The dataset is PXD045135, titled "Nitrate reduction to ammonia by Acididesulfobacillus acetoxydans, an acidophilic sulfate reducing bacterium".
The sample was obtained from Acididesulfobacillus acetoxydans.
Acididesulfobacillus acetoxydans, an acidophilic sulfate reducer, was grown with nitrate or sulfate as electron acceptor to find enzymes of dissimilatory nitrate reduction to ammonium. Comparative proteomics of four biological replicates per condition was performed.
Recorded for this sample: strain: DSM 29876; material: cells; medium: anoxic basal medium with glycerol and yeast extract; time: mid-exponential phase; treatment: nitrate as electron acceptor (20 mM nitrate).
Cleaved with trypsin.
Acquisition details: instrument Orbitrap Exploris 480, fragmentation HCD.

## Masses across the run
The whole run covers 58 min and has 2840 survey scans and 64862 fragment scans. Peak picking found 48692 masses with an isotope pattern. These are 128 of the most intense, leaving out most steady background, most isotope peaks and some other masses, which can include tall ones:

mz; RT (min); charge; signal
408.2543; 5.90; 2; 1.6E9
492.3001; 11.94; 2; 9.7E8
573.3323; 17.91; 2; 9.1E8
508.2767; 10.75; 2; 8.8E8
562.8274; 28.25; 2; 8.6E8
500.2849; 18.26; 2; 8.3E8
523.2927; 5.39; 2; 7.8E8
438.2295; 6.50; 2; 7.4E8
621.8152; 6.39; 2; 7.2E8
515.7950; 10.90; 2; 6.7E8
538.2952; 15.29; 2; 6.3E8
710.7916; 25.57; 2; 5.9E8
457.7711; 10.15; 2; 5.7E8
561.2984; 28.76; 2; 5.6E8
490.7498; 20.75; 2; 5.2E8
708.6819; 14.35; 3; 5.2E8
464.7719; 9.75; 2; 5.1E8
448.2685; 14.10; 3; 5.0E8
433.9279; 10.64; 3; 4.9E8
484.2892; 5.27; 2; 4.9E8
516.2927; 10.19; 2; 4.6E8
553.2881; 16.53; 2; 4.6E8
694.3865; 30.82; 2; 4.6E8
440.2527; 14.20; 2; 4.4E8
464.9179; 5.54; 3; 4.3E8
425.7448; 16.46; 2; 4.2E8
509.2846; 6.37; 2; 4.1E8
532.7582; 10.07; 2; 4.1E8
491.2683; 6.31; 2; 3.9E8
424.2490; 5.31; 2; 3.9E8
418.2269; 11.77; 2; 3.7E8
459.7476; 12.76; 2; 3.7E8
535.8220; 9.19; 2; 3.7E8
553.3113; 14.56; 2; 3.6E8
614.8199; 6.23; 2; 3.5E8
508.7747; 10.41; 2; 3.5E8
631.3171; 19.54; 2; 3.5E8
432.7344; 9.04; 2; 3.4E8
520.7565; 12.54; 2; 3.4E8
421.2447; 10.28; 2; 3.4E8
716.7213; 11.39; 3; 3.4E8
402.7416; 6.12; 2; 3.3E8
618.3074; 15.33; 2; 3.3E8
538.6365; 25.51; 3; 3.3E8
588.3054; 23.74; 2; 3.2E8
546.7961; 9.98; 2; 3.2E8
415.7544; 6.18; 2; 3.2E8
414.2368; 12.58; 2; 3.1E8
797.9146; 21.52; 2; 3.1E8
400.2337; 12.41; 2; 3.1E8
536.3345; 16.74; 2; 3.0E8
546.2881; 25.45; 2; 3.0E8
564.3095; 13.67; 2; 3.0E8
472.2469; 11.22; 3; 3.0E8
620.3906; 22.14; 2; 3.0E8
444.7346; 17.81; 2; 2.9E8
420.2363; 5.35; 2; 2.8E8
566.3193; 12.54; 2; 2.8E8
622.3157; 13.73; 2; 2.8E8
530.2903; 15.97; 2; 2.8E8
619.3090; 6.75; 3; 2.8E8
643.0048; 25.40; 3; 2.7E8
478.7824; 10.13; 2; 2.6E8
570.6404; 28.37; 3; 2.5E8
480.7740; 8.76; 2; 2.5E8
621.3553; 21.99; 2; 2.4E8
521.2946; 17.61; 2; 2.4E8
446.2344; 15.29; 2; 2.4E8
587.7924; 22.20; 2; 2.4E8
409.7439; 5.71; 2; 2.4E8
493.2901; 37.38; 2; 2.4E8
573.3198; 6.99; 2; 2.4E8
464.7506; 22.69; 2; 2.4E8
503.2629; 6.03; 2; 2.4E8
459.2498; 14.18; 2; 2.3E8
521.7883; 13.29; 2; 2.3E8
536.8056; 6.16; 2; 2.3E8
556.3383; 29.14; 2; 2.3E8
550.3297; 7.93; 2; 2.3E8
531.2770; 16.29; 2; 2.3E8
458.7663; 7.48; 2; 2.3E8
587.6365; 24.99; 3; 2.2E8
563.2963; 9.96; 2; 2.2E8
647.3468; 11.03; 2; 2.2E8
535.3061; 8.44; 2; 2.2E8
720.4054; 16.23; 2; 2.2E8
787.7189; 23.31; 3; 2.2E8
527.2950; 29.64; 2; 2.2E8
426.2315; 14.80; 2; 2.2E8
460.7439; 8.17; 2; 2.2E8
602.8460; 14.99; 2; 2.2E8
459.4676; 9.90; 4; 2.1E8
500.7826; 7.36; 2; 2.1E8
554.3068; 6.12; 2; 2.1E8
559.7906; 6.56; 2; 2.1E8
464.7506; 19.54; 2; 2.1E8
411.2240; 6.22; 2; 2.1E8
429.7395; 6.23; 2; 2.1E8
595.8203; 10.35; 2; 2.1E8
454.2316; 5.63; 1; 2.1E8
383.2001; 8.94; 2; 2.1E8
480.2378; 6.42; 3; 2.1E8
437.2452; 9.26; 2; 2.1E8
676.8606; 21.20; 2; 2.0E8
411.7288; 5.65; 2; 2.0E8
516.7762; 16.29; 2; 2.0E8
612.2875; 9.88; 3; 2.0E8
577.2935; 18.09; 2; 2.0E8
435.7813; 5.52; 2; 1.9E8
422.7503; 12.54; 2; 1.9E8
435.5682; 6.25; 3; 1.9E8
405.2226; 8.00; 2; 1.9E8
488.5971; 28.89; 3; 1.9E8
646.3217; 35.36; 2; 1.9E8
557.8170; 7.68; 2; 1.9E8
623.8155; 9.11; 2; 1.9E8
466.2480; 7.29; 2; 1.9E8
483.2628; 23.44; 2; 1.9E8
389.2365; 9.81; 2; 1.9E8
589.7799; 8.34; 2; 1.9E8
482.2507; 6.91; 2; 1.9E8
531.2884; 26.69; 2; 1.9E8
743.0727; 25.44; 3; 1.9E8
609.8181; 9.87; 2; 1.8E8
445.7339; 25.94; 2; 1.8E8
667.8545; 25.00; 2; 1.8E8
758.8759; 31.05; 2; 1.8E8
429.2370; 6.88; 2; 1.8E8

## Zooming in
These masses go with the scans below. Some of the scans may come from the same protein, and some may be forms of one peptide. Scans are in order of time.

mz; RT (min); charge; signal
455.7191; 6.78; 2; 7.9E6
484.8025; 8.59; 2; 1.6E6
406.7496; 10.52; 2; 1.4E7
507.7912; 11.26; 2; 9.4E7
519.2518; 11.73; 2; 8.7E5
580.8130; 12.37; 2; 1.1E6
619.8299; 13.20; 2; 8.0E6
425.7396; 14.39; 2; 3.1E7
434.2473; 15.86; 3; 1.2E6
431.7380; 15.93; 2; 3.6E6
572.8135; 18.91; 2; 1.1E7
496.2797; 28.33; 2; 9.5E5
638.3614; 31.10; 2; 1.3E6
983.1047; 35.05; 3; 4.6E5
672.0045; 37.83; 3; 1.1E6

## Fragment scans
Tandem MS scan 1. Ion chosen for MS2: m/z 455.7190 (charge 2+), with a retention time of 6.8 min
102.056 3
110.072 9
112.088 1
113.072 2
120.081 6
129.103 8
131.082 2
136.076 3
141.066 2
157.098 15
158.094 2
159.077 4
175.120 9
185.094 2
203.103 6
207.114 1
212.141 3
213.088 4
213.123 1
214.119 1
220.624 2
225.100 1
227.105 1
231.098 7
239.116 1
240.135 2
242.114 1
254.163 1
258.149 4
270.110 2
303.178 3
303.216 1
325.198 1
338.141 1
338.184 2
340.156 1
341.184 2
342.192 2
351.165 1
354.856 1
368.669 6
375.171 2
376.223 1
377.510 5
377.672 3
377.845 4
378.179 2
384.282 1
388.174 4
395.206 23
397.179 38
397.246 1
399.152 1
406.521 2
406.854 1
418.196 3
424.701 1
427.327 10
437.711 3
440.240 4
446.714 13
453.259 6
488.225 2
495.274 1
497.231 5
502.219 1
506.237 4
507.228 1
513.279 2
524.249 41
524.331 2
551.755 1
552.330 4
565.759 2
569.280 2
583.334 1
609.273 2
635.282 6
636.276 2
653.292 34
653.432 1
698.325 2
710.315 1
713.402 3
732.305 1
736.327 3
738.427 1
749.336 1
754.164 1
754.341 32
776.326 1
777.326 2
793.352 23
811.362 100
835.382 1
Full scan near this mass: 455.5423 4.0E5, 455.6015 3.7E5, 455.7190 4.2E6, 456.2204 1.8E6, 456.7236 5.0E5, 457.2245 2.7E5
Fragment assignments:
y1 +R 175.120
y2 +Y 338.184
y3 +G 395.206
y4 +E 524.249
y5 +E 653.292
y6 +T 754.341
y6 2+ 377.672
y7 +G 811.362
b2 +VG 157.098
b3 +T 258.149
y1-NH3 158.094
y3-NH3 378.179
y4-H2O 506.237
y4-NH3 507.228
y5-H2O 635.282
y6-H2O 2+ 368.669
y7-H2O 793.352
y7-H2O 2+ 397.179
b3-H2O 240.135
a2 129.103
prec-H2O 2+ 446.714
int GT-CO 131.082
int GT-H2O 141.066
int GT 159.077
int TE-CO 203.103
int TE-H2O 213.088
int TE 231.098
imm. E 102.056
imm. R-NH3 112.088
imm. Y 136.076
Proposed peptide: VGTEEGYR
Assignment confidence: very strong, 99%
Source protein: Phosphoribosylaminoimidazole-succinocarboxamide synthase (purC, A0A8S0W7N9)
Probable second peptide in the scan: RPAQVVSIHTQK (3+), giving b2 254.163, b3 325.198, y3 376.223, b4 453.259, y4 513.279, b5 552.330, y6 713.402, b7 738.427

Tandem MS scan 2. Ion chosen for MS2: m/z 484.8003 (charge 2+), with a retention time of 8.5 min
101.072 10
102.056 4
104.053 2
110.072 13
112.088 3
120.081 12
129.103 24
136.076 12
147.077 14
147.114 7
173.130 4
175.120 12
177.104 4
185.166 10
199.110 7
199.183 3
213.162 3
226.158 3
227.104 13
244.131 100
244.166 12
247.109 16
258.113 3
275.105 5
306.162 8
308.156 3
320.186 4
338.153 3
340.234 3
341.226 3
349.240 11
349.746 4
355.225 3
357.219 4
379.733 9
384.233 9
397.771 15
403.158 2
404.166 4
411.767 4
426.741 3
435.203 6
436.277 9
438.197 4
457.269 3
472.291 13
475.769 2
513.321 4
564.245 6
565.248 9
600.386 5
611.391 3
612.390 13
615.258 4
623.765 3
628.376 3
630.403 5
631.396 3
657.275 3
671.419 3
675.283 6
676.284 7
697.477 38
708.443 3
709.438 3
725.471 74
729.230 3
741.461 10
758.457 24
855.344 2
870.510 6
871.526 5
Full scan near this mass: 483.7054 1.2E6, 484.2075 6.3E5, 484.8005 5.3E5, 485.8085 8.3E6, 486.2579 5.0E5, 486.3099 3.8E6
Fragment assignments:
y1 +Q 147.077
y2 +P 244.131
y3 +L 357.219
b4 513.321
b5 +V 612.390
b6 +L 725.471
b7 2+ +P 411.767
y2-NH3 227.104
b6-NH3 708.443
a6 697.477
imm. Q 101.072
imm. E 102.056
imm. R-NH3 112.088
Proposed peptide: RVKEVLPQ
Assignment confidence: strong, 95%
Source protein: Phosphoribosylaminoimidazole-succinocarboxamide synthase (purC, A0A8S0W7N9)

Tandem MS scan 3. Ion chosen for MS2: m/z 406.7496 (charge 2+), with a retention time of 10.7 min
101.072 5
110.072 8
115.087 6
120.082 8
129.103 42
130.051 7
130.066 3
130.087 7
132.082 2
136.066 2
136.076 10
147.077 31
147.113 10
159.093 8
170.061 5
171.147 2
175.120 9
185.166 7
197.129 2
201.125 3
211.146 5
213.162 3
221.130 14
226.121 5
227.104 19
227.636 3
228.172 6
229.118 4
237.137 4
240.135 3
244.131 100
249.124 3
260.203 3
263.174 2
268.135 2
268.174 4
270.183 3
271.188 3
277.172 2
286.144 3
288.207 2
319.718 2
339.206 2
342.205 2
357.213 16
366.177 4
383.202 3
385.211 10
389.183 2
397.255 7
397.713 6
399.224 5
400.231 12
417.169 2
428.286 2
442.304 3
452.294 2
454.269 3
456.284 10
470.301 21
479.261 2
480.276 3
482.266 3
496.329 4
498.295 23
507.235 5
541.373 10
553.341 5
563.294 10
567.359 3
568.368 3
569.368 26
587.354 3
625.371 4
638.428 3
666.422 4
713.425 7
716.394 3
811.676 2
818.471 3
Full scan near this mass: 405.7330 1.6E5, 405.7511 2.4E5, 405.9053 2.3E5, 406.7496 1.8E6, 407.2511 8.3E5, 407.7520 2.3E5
Compared with scan 2, the neutral mass is about 156.10 Da lighter. The peaks in common include that scan's y1 and y2. Shifted by that mass: scan 2's b4 to 357.213 (b3 here), b5 to 456.284 (b4 here), b6 to 569.368 (b5 here).
Fragment assignments:
y1 +Q 147.077
y2 +P 244.131
y6 713.425
b2 +VK 228.172
b3 +E 357.213
b4 +V 456.284
b5 +L 569.368
b6 +P 666.422
y1-NH3 130.051
y2-H2O 226.121
y2-NH3 227.104
b2-NH3 211.146
b3-H2O 339.206
a4 428.286
a5 541.373
a6 638.428
int EVL 342.205
int KEVL 470.301
imm. Q 101.072
Proposed peptide: VKEVLPQ
Assignment confidence: very strong, 99%
Source protein: Phosphoribosylaminoimidazole-succinocarboxamide synthase (purC, A0A8S0W7N9)

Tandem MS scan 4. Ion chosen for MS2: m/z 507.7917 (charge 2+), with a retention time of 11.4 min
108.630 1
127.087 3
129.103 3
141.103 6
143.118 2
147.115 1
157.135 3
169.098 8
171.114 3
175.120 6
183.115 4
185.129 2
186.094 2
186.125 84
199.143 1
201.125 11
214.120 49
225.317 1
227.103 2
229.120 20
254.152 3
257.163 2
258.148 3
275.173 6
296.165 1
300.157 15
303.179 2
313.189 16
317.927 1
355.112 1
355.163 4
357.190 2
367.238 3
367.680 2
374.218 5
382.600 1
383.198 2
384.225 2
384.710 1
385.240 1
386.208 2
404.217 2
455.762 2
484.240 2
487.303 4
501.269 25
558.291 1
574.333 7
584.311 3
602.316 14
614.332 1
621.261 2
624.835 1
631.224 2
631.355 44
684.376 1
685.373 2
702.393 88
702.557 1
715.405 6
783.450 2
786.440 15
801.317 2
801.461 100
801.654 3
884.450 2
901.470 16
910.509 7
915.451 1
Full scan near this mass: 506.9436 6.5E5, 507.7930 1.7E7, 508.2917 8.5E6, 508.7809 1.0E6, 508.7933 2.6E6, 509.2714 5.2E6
Fragment assignments:
y1 +R 175.120
y2 +Q 303.179
y3 +A 374.218
y4 +L 487.303
y5 +S 574.333
y6 +G 631.355
y7 +A 702.393
y8 +V 801.461
b2 +NV 214.120
b3 +V 313.189
b4 +A 384.225
y3-NH3 357.190
y6-NH3 614.332
y7-H2O 684.376
y8-H2O 783.450
b3-NH3 296.165
a2 186.125
int VA-CO 143.118
int LA-CO 157.135
int VA 171.114
int SL-H2O 183.115
int LA 185.129
int VV 199.143
int SL 201.125
int GSL 258.148
Proposed peptide: NVVAGSLAQR
Assignment confidence: very strong, 99%
Source protein: Phosphoribosylaminoimidazole-succinocarboxamide synthase (purC, A0A8S0W7N9)
Probable second peptide in the scan: IDALTPEQK (2+), giving y1 147.115, b2 229.120, y2 275.173, b3 300.157, y3 404.217, y4 501.269, y5 602.316, y6 715.405, y7 786.440, y8 901.470

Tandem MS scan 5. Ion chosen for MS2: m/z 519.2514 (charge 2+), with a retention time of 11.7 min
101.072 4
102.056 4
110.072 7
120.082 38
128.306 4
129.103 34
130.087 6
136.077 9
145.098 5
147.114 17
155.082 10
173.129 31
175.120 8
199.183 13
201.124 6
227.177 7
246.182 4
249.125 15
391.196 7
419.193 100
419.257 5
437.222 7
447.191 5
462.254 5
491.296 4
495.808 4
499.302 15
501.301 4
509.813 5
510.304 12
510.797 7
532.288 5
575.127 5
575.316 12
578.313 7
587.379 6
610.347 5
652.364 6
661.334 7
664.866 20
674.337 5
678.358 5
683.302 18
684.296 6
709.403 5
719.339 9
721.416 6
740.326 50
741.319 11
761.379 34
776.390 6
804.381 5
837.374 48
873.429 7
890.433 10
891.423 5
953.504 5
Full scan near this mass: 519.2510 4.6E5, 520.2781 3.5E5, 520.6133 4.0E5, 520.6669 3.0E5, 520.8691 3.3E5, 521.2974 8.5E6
Fragment assignments:
y1 +R 175.120
y3 +SE 391.196
y5 +YE 683.302
y6 +G 740.326
y7 +P 837.374
y7 2+ 419.193
b2 +SI 201.124
a2 173.129
int PGYE 447.191
imm. E 102.056
imm. Y 136.077
Proposed peptide: SIPGYESER
Assignment confidence: very strong, 99%
Source protein: ABC transporter (DEACI_0153, A0A8S0XUK7)

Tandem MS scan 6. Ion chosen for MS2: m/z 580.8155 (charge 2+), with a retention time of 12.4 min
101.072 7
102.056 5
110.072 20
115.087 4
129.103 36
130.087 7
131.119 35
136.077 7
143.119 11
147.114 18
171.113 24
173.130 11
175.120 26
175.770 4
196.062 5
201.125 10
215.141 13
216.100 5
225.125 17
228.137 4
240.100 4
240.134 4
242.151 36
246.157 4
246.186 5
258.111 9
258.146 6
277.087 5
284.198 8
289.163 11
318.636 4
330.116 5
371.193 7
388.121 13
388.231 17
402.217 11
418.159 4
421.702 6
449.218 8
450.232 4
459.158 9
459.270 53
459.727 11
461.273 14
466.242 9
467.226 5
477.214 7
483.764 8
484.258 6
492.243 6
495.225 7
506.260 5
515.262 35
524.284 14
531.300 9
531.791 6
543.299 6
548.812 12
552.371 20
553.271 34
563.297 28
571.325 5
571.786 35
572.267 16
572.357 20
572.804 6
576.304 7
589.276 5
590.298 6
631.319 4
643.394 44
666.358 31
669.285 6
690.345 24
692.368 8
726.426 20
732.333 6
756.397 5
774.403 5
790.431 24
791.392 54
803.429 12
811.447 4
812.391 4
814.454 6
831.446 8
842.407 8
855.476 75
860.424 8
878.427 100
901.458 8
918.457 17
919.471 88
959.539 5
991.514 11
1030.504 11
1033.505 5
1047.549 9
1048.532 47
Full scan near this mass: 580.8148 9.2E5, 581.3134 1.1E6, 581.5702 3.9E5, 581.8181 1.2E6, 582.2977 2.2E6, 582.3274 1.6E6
Fragment assignments:
y1 +R 175.120
y2 +N 289.163
y3 +V 388.231
y4 +A 459.270
y5 +L 572.357
y6 +A 643.394
y7 +M[+15.9949] 790.431
y8 +E 919.471
y9 +Q 1047.549
b2 +IQ 242.151
b3 +E 371.193
b5 +M[+15.9949]A 589.276
y7-CH4SO 726.426
y8-CH4SO 855.476
y8-H2O 901.458
y9-NH3 1030.504
y9-H2O 2+ 515.262
b2-NH3 225.125
prec-CH4SO 2+ 548.812
int LAV 284.198
imm. Q 101.072
imm. E 102.056
Proposed peptide: IQEM[+15.9949]ALAVNR
Assignment confidence: very strong, 99%
Source protein: Phosphoribosylaminoimidazole-succinocarboxamide synthase (purC, A0A8S0W7N9)

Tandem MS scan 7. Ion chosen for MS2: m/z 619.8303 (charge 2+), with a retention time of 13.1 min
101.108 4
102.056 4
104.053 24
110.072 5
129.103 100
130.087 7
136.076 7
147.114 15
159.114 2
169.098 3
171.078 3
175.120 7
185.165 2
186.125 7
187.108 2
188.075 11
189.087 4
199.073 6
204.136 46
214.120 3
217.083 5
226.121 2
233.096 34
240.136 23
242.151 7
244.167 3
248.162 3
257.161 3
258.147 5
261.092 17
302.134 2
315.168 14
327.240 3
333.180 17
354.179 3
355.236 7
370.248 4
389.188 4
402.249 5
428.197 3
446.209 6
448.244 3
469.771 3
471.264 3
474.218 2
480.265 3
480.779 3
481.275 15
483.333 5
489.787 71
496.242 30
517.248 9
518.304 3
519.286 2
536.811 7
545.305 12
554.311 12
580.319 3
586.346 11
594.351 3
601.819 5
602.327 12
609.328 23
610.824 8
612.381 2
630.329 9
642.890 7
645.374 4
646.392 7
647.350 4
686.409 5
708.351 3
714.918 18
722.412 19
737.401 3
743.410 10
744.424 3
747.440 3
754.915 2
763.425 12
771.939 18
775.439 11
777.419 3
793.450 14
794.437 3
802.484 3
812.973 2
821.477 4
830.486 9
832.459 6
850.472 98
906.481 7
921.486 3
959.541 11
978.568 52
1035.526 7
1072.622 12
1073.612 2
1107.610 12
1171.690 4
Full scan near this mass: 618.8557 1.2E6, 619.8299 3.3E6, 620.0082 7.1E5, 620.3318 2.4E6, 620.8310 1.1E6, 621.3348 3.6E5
Fragment assignments:
y1 +K 147.114
y2 +G 204.136
y3 +E 333.180
y4 +Y 496.242
y5 +L 609.328
y6 +L 722.412
y7 +A 793.450
y8 +G 850.472
y9 +K 978.568
y9 2+ 489.787
y10 +E 1107.610
y10 2+ 554.311
b2 +ME 261.092
b3 +K 389.188
b4 +G 446.209
b5 +A 517.248
b6 +L 630.329
b7 +L 743.410
b8 +Y 906.481
b9 +E 1035.526
y1-H2O 129.103
y1-NH3 130.087
y2-H2O 186.125
y2-NH3 187.108
y3-H2O 315.168
y7-H2O 775.439
y8-H2O 832.459
y9-H2O 2+ 480.779
y9-NH3 2+ 481.275
y10-H2O 2+ 545.305
b4-H2O 428.197
a2 233.096
prec-H2O 2+ 610.824
int EK-H2O 240.136
int GAL 242.151
int KGA 257.161
int EK 258.147
int GALL 355.236
int KGAL 370.248
int LLYE 519.286
imm. K 101.108
imm. E 102.056
imm. M 104.053
imm. Y 136.076
Proposed peptide: MEKGALLYEGK
Assignment confidence: very strong, 99%
Source protein: Phosphoribosylaminoimidazole-succinocarboxamide synthase (purC, A0A8S0W7N9)
Probable second peptide in the scan: ESVNGSLVLEGKKDQVR (3+), giving y1 175.120, b2 217.083, y3 402.249, y5 645.374, y7 830.486, y9 1072.622, y10 1171.690

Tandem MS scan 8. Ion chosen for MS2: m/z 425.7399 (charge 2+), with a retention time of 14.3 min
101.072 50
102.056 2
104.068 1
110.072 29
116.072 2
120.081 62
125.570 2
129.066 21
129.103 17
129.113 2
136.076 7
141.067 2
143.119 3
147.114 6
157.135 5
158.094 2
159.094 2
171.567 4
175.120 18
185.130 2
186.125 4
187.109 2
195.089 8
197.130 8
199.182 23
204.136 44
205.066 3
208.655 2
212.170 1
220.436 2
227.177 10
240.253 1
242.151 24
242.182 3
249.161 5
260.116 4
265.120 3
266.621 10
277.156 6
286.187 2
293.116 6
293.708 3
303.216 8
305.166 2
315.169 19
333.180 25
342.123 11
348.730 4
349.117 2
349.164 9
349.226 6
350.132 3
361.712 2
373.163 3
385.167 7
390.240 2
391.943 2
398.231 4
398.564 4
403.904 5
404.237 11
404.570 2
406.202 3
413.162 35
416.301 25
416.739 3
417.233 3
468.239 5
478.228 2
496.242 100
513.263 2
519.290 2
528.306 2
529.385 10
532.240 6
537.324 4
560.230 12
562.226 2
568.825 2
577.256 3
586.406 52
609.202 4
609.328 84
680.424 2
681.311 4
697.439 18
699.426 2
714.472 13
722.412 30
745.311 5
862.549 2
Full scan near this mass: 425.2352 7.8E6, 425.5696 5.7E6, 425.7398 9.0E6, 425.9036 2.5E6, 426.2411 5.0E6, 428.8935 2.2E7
Against scan 7, this peptide measures about 388.18 Da lighter. The peaks in common include scan 7's y1, y2, y3, y4, y5 and y6. Moved by the same mass: scan 7's b5 to 129.066 (b2 here), b6 to 242.151 (b3 here).
Fragment assignments:
y1 +K 147.114
y2 +G 204.136
y3 +E 333.180
y4 +Y 496.242
y5 +L 609.328
y5 2+ 305.166
y6 +L 722.412
y6 2+ 361.712
b2 +GA 129.066
b3 +L 242.151
y1-H2O 129.103
y2-H2O 186.125
y2-NH3 187.109
y3-H2O 315.169
y4-H2O 478.228
a2 101.072
prec-H2O 2+ 416.739
int AL-CO 157.135
int AL 185.130
int LL-CO 199.182
int LL 227.177
int LY-CO 249.161
int YE-CO 265.120
int LY 277.156
int YE 293.116
int LLY 390.240
int LYE 406.202
imm. E 102.056
imm. Y 136.076
Proposed peptide: GALLYEGK
Assignment confidence: very strong, 99%
Source protein: Phosphoribosylaminoimidazole-succinocarboxamide synthase (purC, A0A8S0W7N9)
Probable second peptide in the scan: HGM[+15.9949]AFQGLLKR (3+), giving y1 175.120, b2 195.089, y2 303.216, b3 342.123, b4 413.162, y3 416.301, y4 529.385, b5 560.230, y5 586.406, b7 745.311

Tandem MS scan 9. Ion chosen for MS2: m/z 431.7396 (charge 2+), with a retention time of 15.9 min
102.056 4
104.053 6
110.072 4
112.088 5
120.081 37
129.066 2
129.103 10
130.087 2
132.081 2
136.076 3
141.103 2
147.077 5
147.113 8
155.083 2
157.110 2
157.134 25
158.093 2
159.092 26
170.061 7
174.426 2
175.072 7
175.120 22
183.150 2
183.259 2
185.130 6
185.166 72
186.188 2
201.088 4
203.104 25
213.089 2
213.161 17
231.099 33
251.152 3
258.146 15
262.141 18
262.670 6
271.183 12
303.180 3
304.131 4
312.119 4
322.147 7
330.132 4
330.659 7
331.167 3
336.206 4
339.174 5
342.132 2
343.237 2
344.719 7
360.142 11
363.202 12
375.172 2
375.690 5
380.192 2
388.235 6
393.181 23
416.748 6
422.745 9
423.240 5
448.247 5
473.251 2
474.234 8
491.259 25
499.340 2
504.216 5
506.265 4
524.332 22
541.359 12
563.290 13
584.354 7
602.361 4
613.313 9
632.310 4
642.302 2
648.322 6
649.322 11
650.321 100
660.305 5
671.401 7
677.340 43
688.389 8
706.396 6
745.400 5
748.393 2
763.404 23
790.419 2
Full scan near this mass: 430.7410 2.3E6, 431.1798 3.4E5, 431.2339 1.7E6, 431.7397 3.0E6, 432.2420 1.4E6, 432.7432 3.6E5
Fragment assignments:
y1 +K 147.113
y2 +D 262.141
y3 +M 393.181
y4 +I 506.265
y5 +G 563.290
y6 +S 650.321
y7 +L 763.404
b2 +VL 213.161
y1-H2O 129.103
y1-NH3 130.087
y3-H2O 375.172
y6-H2O 632.310
y7-H2O 745.400
a2 185.166
int LSG 258.146
imm. M 104.053
Proposed peptide: VLSGIMDK
Assignment confidence: very strong, 99%
Source protein: Phosphoribosylaminoimidazole-succinocarboxamide synthase (purC, A0A8S0W7N9)
Probable second peptide in the scan: ALWQTSR (2+), giving y1 175.120, b2 185.130, y3 363.202, y4 491.259, y5 677.340, y6 790.419

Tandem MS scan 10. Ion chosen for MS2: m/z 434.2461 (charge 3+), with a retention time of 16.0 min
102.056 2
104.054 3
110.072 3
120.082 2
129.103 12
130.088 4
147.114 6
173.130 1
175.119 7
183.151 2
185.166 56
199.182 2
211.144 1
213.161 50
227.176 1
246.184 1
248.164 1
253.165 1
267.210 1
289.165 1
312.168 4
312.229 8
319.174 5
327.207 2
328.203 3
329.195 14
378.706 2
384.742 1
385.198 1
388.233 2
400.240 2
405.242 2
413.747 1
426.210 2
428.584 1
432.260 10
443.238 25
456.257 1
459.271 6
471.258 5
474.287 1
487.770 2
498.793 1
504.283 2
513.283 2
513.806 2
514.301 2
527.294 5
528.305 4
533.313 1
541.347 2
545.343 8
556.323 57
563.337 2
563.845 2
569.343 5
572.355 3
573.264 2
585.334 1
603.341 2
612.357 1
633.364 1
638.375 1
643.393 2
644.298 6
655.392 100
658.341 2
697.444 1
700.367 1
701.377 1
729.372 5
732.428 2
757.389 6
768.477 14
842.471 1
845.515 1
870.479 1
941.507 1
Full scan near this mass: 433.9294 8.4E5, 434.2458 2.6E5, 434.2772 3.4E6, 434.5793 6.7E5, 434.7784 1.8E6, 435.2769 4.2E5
Relative to scan 6, the neutral mass is about 140.10 Da heavier. Recurring here: that scan's y1, y2, y3, y4, y5 and y6. Moved by the same mass: scan 6's b5 to 729.372 (b6 here).
Fragment assignments:
y1 +R 175.119
y2 +N 289.165
y3 +V 388.233
y4 +A 459.271
y5 +L 572.355
y6 +A 643.393
b4 527.294
b5 +M 658.341
b6 +A 729.372
b7 +L 842.471
y8-H2O 2+ 443.238
b2-NH3 253.165
a6 701.377
imm. E 102.056
imm. M 104.054
Proposed peptide: RIQEMALAVNR
Assignment confidence: strong, 90%
Source protein: Phosphoribosylaminoimidazole-succinocarboxamide synthase (purC, A0A8S0W7N9)
Probable second peptide in the scan: IREGLKEDIVK (3+), giving y1 147.114, y2 246.184, b4 456.257, b5 569.343, y5 603.341, b6 697.444, b8 941.507

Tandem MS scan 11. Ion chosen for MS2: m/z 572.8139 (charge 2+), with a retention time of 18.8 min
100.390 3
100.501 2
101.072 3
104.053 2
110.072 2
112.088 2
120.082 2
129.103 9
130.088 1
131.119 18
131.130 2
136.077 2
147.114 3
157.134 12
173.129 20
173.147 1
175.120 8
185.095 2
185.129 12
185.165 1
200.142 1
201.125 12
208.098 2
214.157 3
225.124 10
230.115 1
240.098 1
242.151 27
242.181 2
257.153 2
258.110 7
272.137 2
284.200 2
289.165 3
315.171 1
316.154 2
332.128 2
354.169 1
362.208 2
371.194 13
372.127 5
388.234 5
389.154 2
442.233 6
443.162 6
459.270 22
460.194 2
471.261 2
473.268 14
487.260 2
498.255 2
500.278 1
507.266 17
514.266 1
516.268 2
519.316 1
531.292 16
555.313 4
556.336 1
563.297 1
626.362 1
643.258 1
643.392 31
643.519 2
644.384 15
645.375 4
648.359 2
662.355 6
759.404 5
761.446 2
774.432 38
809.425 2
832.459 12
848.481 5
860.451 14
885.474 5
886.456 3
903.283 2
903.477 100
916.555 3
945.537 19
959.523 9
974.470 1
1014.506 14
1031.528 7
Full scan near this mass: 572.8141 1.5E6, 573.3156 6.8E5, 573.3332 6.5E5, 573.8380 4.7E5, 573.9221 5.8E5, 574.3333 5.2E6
Relative to scan 6, this peptide measures about 16.00 Da lighter. Shared peaks include scan 6's b2, b3, y1, y2, y3, y4 and y6. Moved by the same mass: scan 6's y7 to 774.432, y8 to 903.477, y9 to 1031.528.
Fragment assignments:
y1 +R 175.120
y2 +N 289.165
y3 +V 388.234
y4 +A 459.270
y6 +AL 643.392
y7 +M 774.432
y8 +E 903.477
y9 +Q 1031.528
y9 2+ 516.268
b2 +IQ 242.151
b3 +E 371.194
y2-NH3 272.137
y6-NH3 626.362
y8-H2O 885.474
y8-NH3 886.456
y9-NH3 1014.506
y9-H2O 2+ 507.266
b2-NH3 225.124
b3-NH3 354.169
a2 214.157
int AL-CO 157.134
int AL 185.129
int QE-CO 230.115
int QE-H2O 240.098
int QE 258.110
int LAV 284.200
int EMA 332.128
int QEM 389.154
imm. Q 101.072
imm. M 104.053
imm. R-NH3 112.088
Proposed peptide: IQEMALAVNR
Assignment confidence: very strong, 99%
Source protein: Phosphoribosylaminoimidazole-succinocarboxamide synthase (purC, A0A8S0W7N9)
Probable second peptide in the scan: TVLGLSNVSQK (2+), giving y1 147.114, b2 201.125, y3 362.208, y6 662.355, y8 832.459, y9 945.537

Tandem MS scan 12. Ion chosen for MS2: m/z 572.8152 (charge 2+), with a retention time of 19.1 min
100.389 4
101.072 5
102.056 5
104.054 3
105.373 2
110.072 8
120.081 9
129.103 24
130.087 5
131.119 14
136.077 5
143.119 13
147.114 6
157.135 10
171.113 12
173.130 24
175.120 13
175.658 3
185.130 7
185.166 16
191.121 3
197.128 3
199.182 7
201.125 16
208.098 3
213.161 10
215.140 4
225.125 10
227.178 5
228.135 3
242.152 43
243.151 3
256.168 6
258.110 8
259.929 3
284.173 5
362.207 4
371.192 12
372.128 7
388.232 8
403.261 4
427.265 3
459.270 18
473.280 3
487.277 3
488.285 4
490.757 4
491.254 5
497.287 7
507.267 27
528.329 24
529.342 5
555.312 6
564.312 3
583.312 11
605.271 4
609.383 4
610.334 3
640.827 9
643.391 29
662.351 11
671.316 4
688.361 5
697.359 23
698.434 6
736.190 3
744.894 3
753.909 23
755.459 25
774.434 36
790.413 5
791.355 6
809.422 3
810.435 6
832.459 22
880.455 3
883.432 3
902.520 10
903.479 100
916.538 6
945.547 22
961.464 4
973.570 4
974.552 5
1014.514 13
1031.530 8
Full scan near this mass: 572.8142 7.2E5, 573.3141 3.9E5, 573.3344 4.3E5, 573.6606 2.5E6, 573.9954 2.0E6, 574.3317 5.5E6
The same precursor as scan 11 and at about the same time. Recurring here: that scan's b3, y1, y3, y4, y6, y7, y8 and y9.
Fragment assignments:
y1 +R 175.120
y3 +VN 388.232
y4 +A 459.270
y6 +AL 643.391
y7 +M 774.434
y8 +E 903.479
y9 +Q 1031.530
b2 +IQ 242.152
b3 +E 371.192
y9-NH3 1014.514
y9-H2O 2+ 507.267
b2-NH3 225.125
int ALA 256.168
imm. Q 101.072
imm. E 102.056
imm. M 104.054
Proposed peptide: IQEMALAVNR
Assignment confidence: very strong, 99%
Source protein: Phosphoribosylaminoimidazole-succinocarboxamide synthase (purC, A0A8S0W7N9)
Probable second peptide in the scan: TVLGLSNVSQK (2+), giving y1 147.114, b2 201.125, y3 362.207, y6 662.351, y8 832.459, y9 945.547

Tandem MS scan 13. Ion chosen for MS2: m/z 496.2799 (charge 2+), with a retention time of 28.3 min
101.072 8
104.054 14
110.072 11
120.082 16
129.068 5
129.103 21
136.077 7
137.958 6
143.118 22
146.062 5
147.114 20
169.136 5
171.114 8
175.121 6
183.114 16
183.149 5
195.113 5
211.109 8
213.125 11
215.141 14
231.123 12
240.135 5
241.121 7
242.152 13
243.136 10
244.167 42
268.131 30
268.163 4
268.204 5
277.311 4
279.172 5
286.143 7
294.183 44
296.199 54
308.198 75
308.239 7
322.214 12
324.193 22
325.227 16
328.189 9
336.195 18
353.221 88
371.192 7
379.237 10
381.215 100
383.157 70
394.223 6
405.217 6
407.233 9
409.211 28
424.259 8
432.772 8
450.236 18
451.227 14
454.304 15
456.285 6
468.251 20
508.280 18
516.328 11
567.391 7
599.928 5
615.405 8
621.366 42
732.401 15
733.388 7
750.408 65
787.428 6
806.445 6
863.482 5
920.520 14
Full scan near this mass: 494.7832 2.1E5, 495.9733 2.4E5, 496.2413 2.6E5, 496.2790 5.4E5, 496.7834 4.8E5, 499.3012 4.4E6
Fragment assignments:
y1 +K 147.114
y2 +F 294.183
y3 +D 409.211
y4 +V 508.280
y5 +L 621.366
y6 +E 750.408
y8 +GI 920.520
b2 +AG 129.068
b3 +I 242.152
b4 +E 371.192
y1-H2O 129.103
y6-H2O 732.401
y6-NH3 733.388
a2 101.072
int LVD 328.189
imm. F 120.082
Proposed peptide: AGIELVDFK
Assignment confidence: very strong, 99%
Source protein: Phosphoribosylaminoimidazole-succinocarboxamide synthase (purC, A0A8S0W7N9)

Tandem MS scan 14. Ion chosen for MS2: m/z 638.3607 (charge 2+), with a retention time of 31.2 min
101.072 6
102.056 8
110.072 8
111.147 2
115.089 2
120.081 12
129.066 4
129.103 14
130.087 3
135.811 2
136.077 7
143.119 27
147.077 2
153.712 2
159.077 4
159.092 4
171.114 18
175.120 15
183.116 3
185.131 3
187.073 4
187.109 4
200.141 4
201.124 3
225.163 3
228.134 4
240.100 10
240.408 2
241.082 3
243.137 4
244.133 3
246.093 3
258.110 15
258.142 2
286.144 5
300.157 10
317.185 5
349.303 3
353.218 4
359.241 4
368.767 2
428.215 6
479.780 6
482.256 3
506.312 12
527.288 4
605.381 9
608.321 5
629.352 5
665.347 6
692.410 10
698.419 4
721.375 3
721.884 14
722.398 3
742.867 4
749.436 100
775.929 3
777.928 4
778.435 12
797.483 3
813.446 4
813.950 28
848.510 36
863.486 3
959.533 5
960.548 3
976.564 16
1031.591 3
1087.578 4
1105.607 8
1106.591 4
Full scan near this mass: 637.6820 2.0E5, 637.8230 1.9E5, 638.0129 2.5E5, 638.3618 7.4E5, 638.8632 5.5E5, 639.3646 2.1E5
Fragment assignments:
y1 +R 175.120
y3 +AL 359.241
y4 +F 506.312
y5 +V 605.381
y6 +S 692.410
y7 +G 749.436
y8 +V 848.510
y9 +Q 976.564
y10 +E 1105.607
b2 +GI 171.114
b3 +E 300.157
b4 +Q 428.215
b5 +V 527.288
y9-NH3 959.533
y9-H2O 2+ 479.780
a2 143.119
prec-H2O 2+ 629.352
int AL 185.131
int SV 187.109
int QV-CO 200.141
int QV 228.134
int EQ-H2O 240.100
int IE 243.137
int VGS 244.133
int EQ 258.110
imm. Q 101.072
imm. E 102.056
imm. F 120.081
Proposed peptide: GIEQVGSVFALR
Assignment confidence: very strong, 99%
Source protein: Putative gluconeogenesis factor (DEACI_0316, A0A8S0W6B2)

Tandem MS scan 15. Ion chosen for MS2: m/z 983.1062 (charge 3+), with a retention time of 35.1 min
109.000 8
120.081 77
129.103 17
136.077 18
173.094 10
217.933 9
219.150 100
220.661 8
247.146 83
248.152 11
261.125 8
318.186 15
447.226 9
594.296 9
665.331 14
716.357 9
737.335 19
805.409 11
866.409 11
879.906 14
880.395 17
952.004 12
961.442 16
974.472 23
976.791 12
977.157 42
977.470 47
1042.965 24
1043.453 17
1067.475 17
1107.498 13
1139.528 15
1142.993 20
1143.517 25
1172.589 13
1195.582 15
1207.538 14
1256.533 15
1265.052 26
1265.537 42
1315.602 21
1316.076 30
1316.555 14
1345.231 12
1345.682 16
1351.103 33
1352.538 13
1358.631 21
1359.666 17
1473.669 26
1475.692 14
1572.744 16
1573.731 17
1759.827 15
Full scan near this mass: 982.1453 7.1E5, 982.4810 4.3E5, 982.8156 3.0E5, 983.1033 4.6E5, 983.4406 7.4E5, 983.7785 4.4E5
Fragment assignments:
y4 447.226
y5 +F 594.296
y6 +A 665.331
y10 1067.475
y11 +K 1195.582
y12 +Y 1358.631
y13 +D 1473.669
y13 2+ 737.335
y14 +V 1572.744
y15 2+ +W 879.906
y16 2+ +Y 961.442
y17 2+ +Y 1042.965
y18 2+ +E 1107.498
y19 2+ +A 1142.993
y20 2+ +E 1207.538
y21 2+ +D 1265.052
y22 2+ +T 1315.602
y23 2+ +A 1351.103
b2 +VF 247.146
b3 +A 318.186
y1-H2O 129.103
y21-NH3 2+ 1256.533
a2 219.150
int AT 173.094
imm. F 120.081
imm. Y 136.077
Proposed peptide: VFATDEAEYYWVDYKDDATAFNGEK
Assignment confidence: very strong, 99%
Source protein: Phosphoribosylaminoimidazole-succinocarboxamide synthase (purC, A0A8S0W7N9)

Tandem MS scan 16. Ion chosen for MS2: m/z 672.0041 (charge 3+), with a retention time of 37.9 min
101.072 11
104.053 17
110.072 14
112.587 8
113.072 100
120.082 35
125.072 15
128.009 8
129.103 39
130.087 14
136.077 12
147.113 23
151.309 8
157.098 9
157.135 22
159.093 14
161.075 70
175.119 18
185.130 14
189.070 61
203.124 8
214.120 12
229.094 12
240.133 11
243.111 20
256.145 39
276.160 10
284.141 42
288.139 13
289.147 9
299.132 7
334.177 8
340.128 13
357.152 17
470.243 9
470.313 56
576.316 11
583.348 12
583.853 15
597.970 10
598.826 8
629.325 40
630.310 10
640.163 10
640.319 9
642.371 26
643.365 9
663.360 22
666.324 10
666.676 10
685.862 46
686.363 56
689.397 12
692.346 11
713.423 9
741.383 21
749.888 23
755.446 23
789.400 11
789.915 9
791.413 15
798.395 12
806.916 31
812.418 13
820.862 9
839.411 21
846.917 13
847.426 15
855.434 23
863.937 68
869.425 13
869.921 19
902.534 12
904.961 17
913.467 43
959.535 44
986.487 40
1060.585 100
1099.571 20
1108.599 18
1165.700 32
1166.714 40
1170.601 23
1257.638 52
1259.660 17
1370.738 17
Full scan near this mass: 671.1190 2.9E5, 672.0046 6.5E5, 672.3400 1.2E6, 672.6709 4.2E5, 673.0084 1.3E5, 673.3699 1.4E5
Fragment assignments:
y1 +K 147.113
y2 +E 276.160
y5 +REM 692.346
y6 +F 839.411
y7 +F 986.487
y8 +L 1099.571
y9 +A 1170.601
y10 +S 1257.638
y10 2+ 629.325
y11 +L 1370.738
y11 2+ 685.862
y12 2+ +Q 749.888
y13 2+ +N 806.916
y14 2+ +N 863.937
y15 2+ +V 913.467
b2 +GM 189.070
b3 +V 288.139
b15 2+ 869.921
y1-H2O 129.103
y1-NH3 130.087
y12-NH3 2+ 741.383
y13-NH3 2+ 798.395
y14-NH3 2+ 855.434
y15-NH3 2+ 904.961
a2 161.075
prec-NH3 3+ 666.324
int AL-CO 157.135
int AL 185.130
int VN 214.120
int NN 229.094
int NQ 243.111
int NNQ 357.152
imm. Q 101.072
imm. M 104.053
imm. F 120.082
y11 2+ isotope 686.363
Proposed peptide: GMVNNQLSALFFREMEK
Assignment confidence: very strong, 99%
Source protein: Phosphoribosylaminoimidazole-succinocarboxamide synthase (purC, A0A8S0W7N9)

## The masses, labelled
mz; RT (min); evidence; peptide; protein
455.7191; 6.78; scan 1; VGTEEGYR; purC
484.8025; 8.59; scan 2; RVKEVLPQ; purC
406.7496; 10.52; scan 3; VKEVLPQ; purC
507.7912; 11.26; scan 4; NVVAGSLAQR; purC
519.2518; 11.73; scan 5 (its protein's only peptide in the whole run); SIPGYESER; ABC transporter (A0A8S0XUK7) (rests on one peptide)
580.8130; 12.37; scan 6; IQEM[+15.9949]ALAVNR; purC
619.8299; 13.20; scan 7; MEKGALLYEGK; purC
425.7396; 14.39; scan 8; GALLYEGK; purC
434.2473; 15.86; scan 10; RIQEMALAVNR; purC
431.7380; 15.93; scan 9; VLSGIMDK; purC
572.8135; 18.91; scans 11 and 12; IQEMALAVNR; purC
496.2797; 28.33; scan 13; AGIELVDFK; purC
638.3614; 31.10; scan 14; GIEQVGSVFALR; Putative gluconeogenesis factor (A0A8S0W6B2)
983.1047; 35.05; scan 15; VFATDEAEYYWVDYKDDATAFNGEK; purC
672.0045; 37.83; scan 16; GMVNNQLSALFFREMEK; purC

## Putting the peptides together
- Scans 1, 2, 3, 4, 6, 7, 8, 9, 10, 11, 12, 13, 15 and 16: 12 peptides of Phosphoribosylaminoimidazole-succinocarboxamide synthase (purC, A0A8S0W7N9). These scans cover residues 1-11, 15-39, 47-63, 95-112, 150-177 and 231-238 of its 238 residues.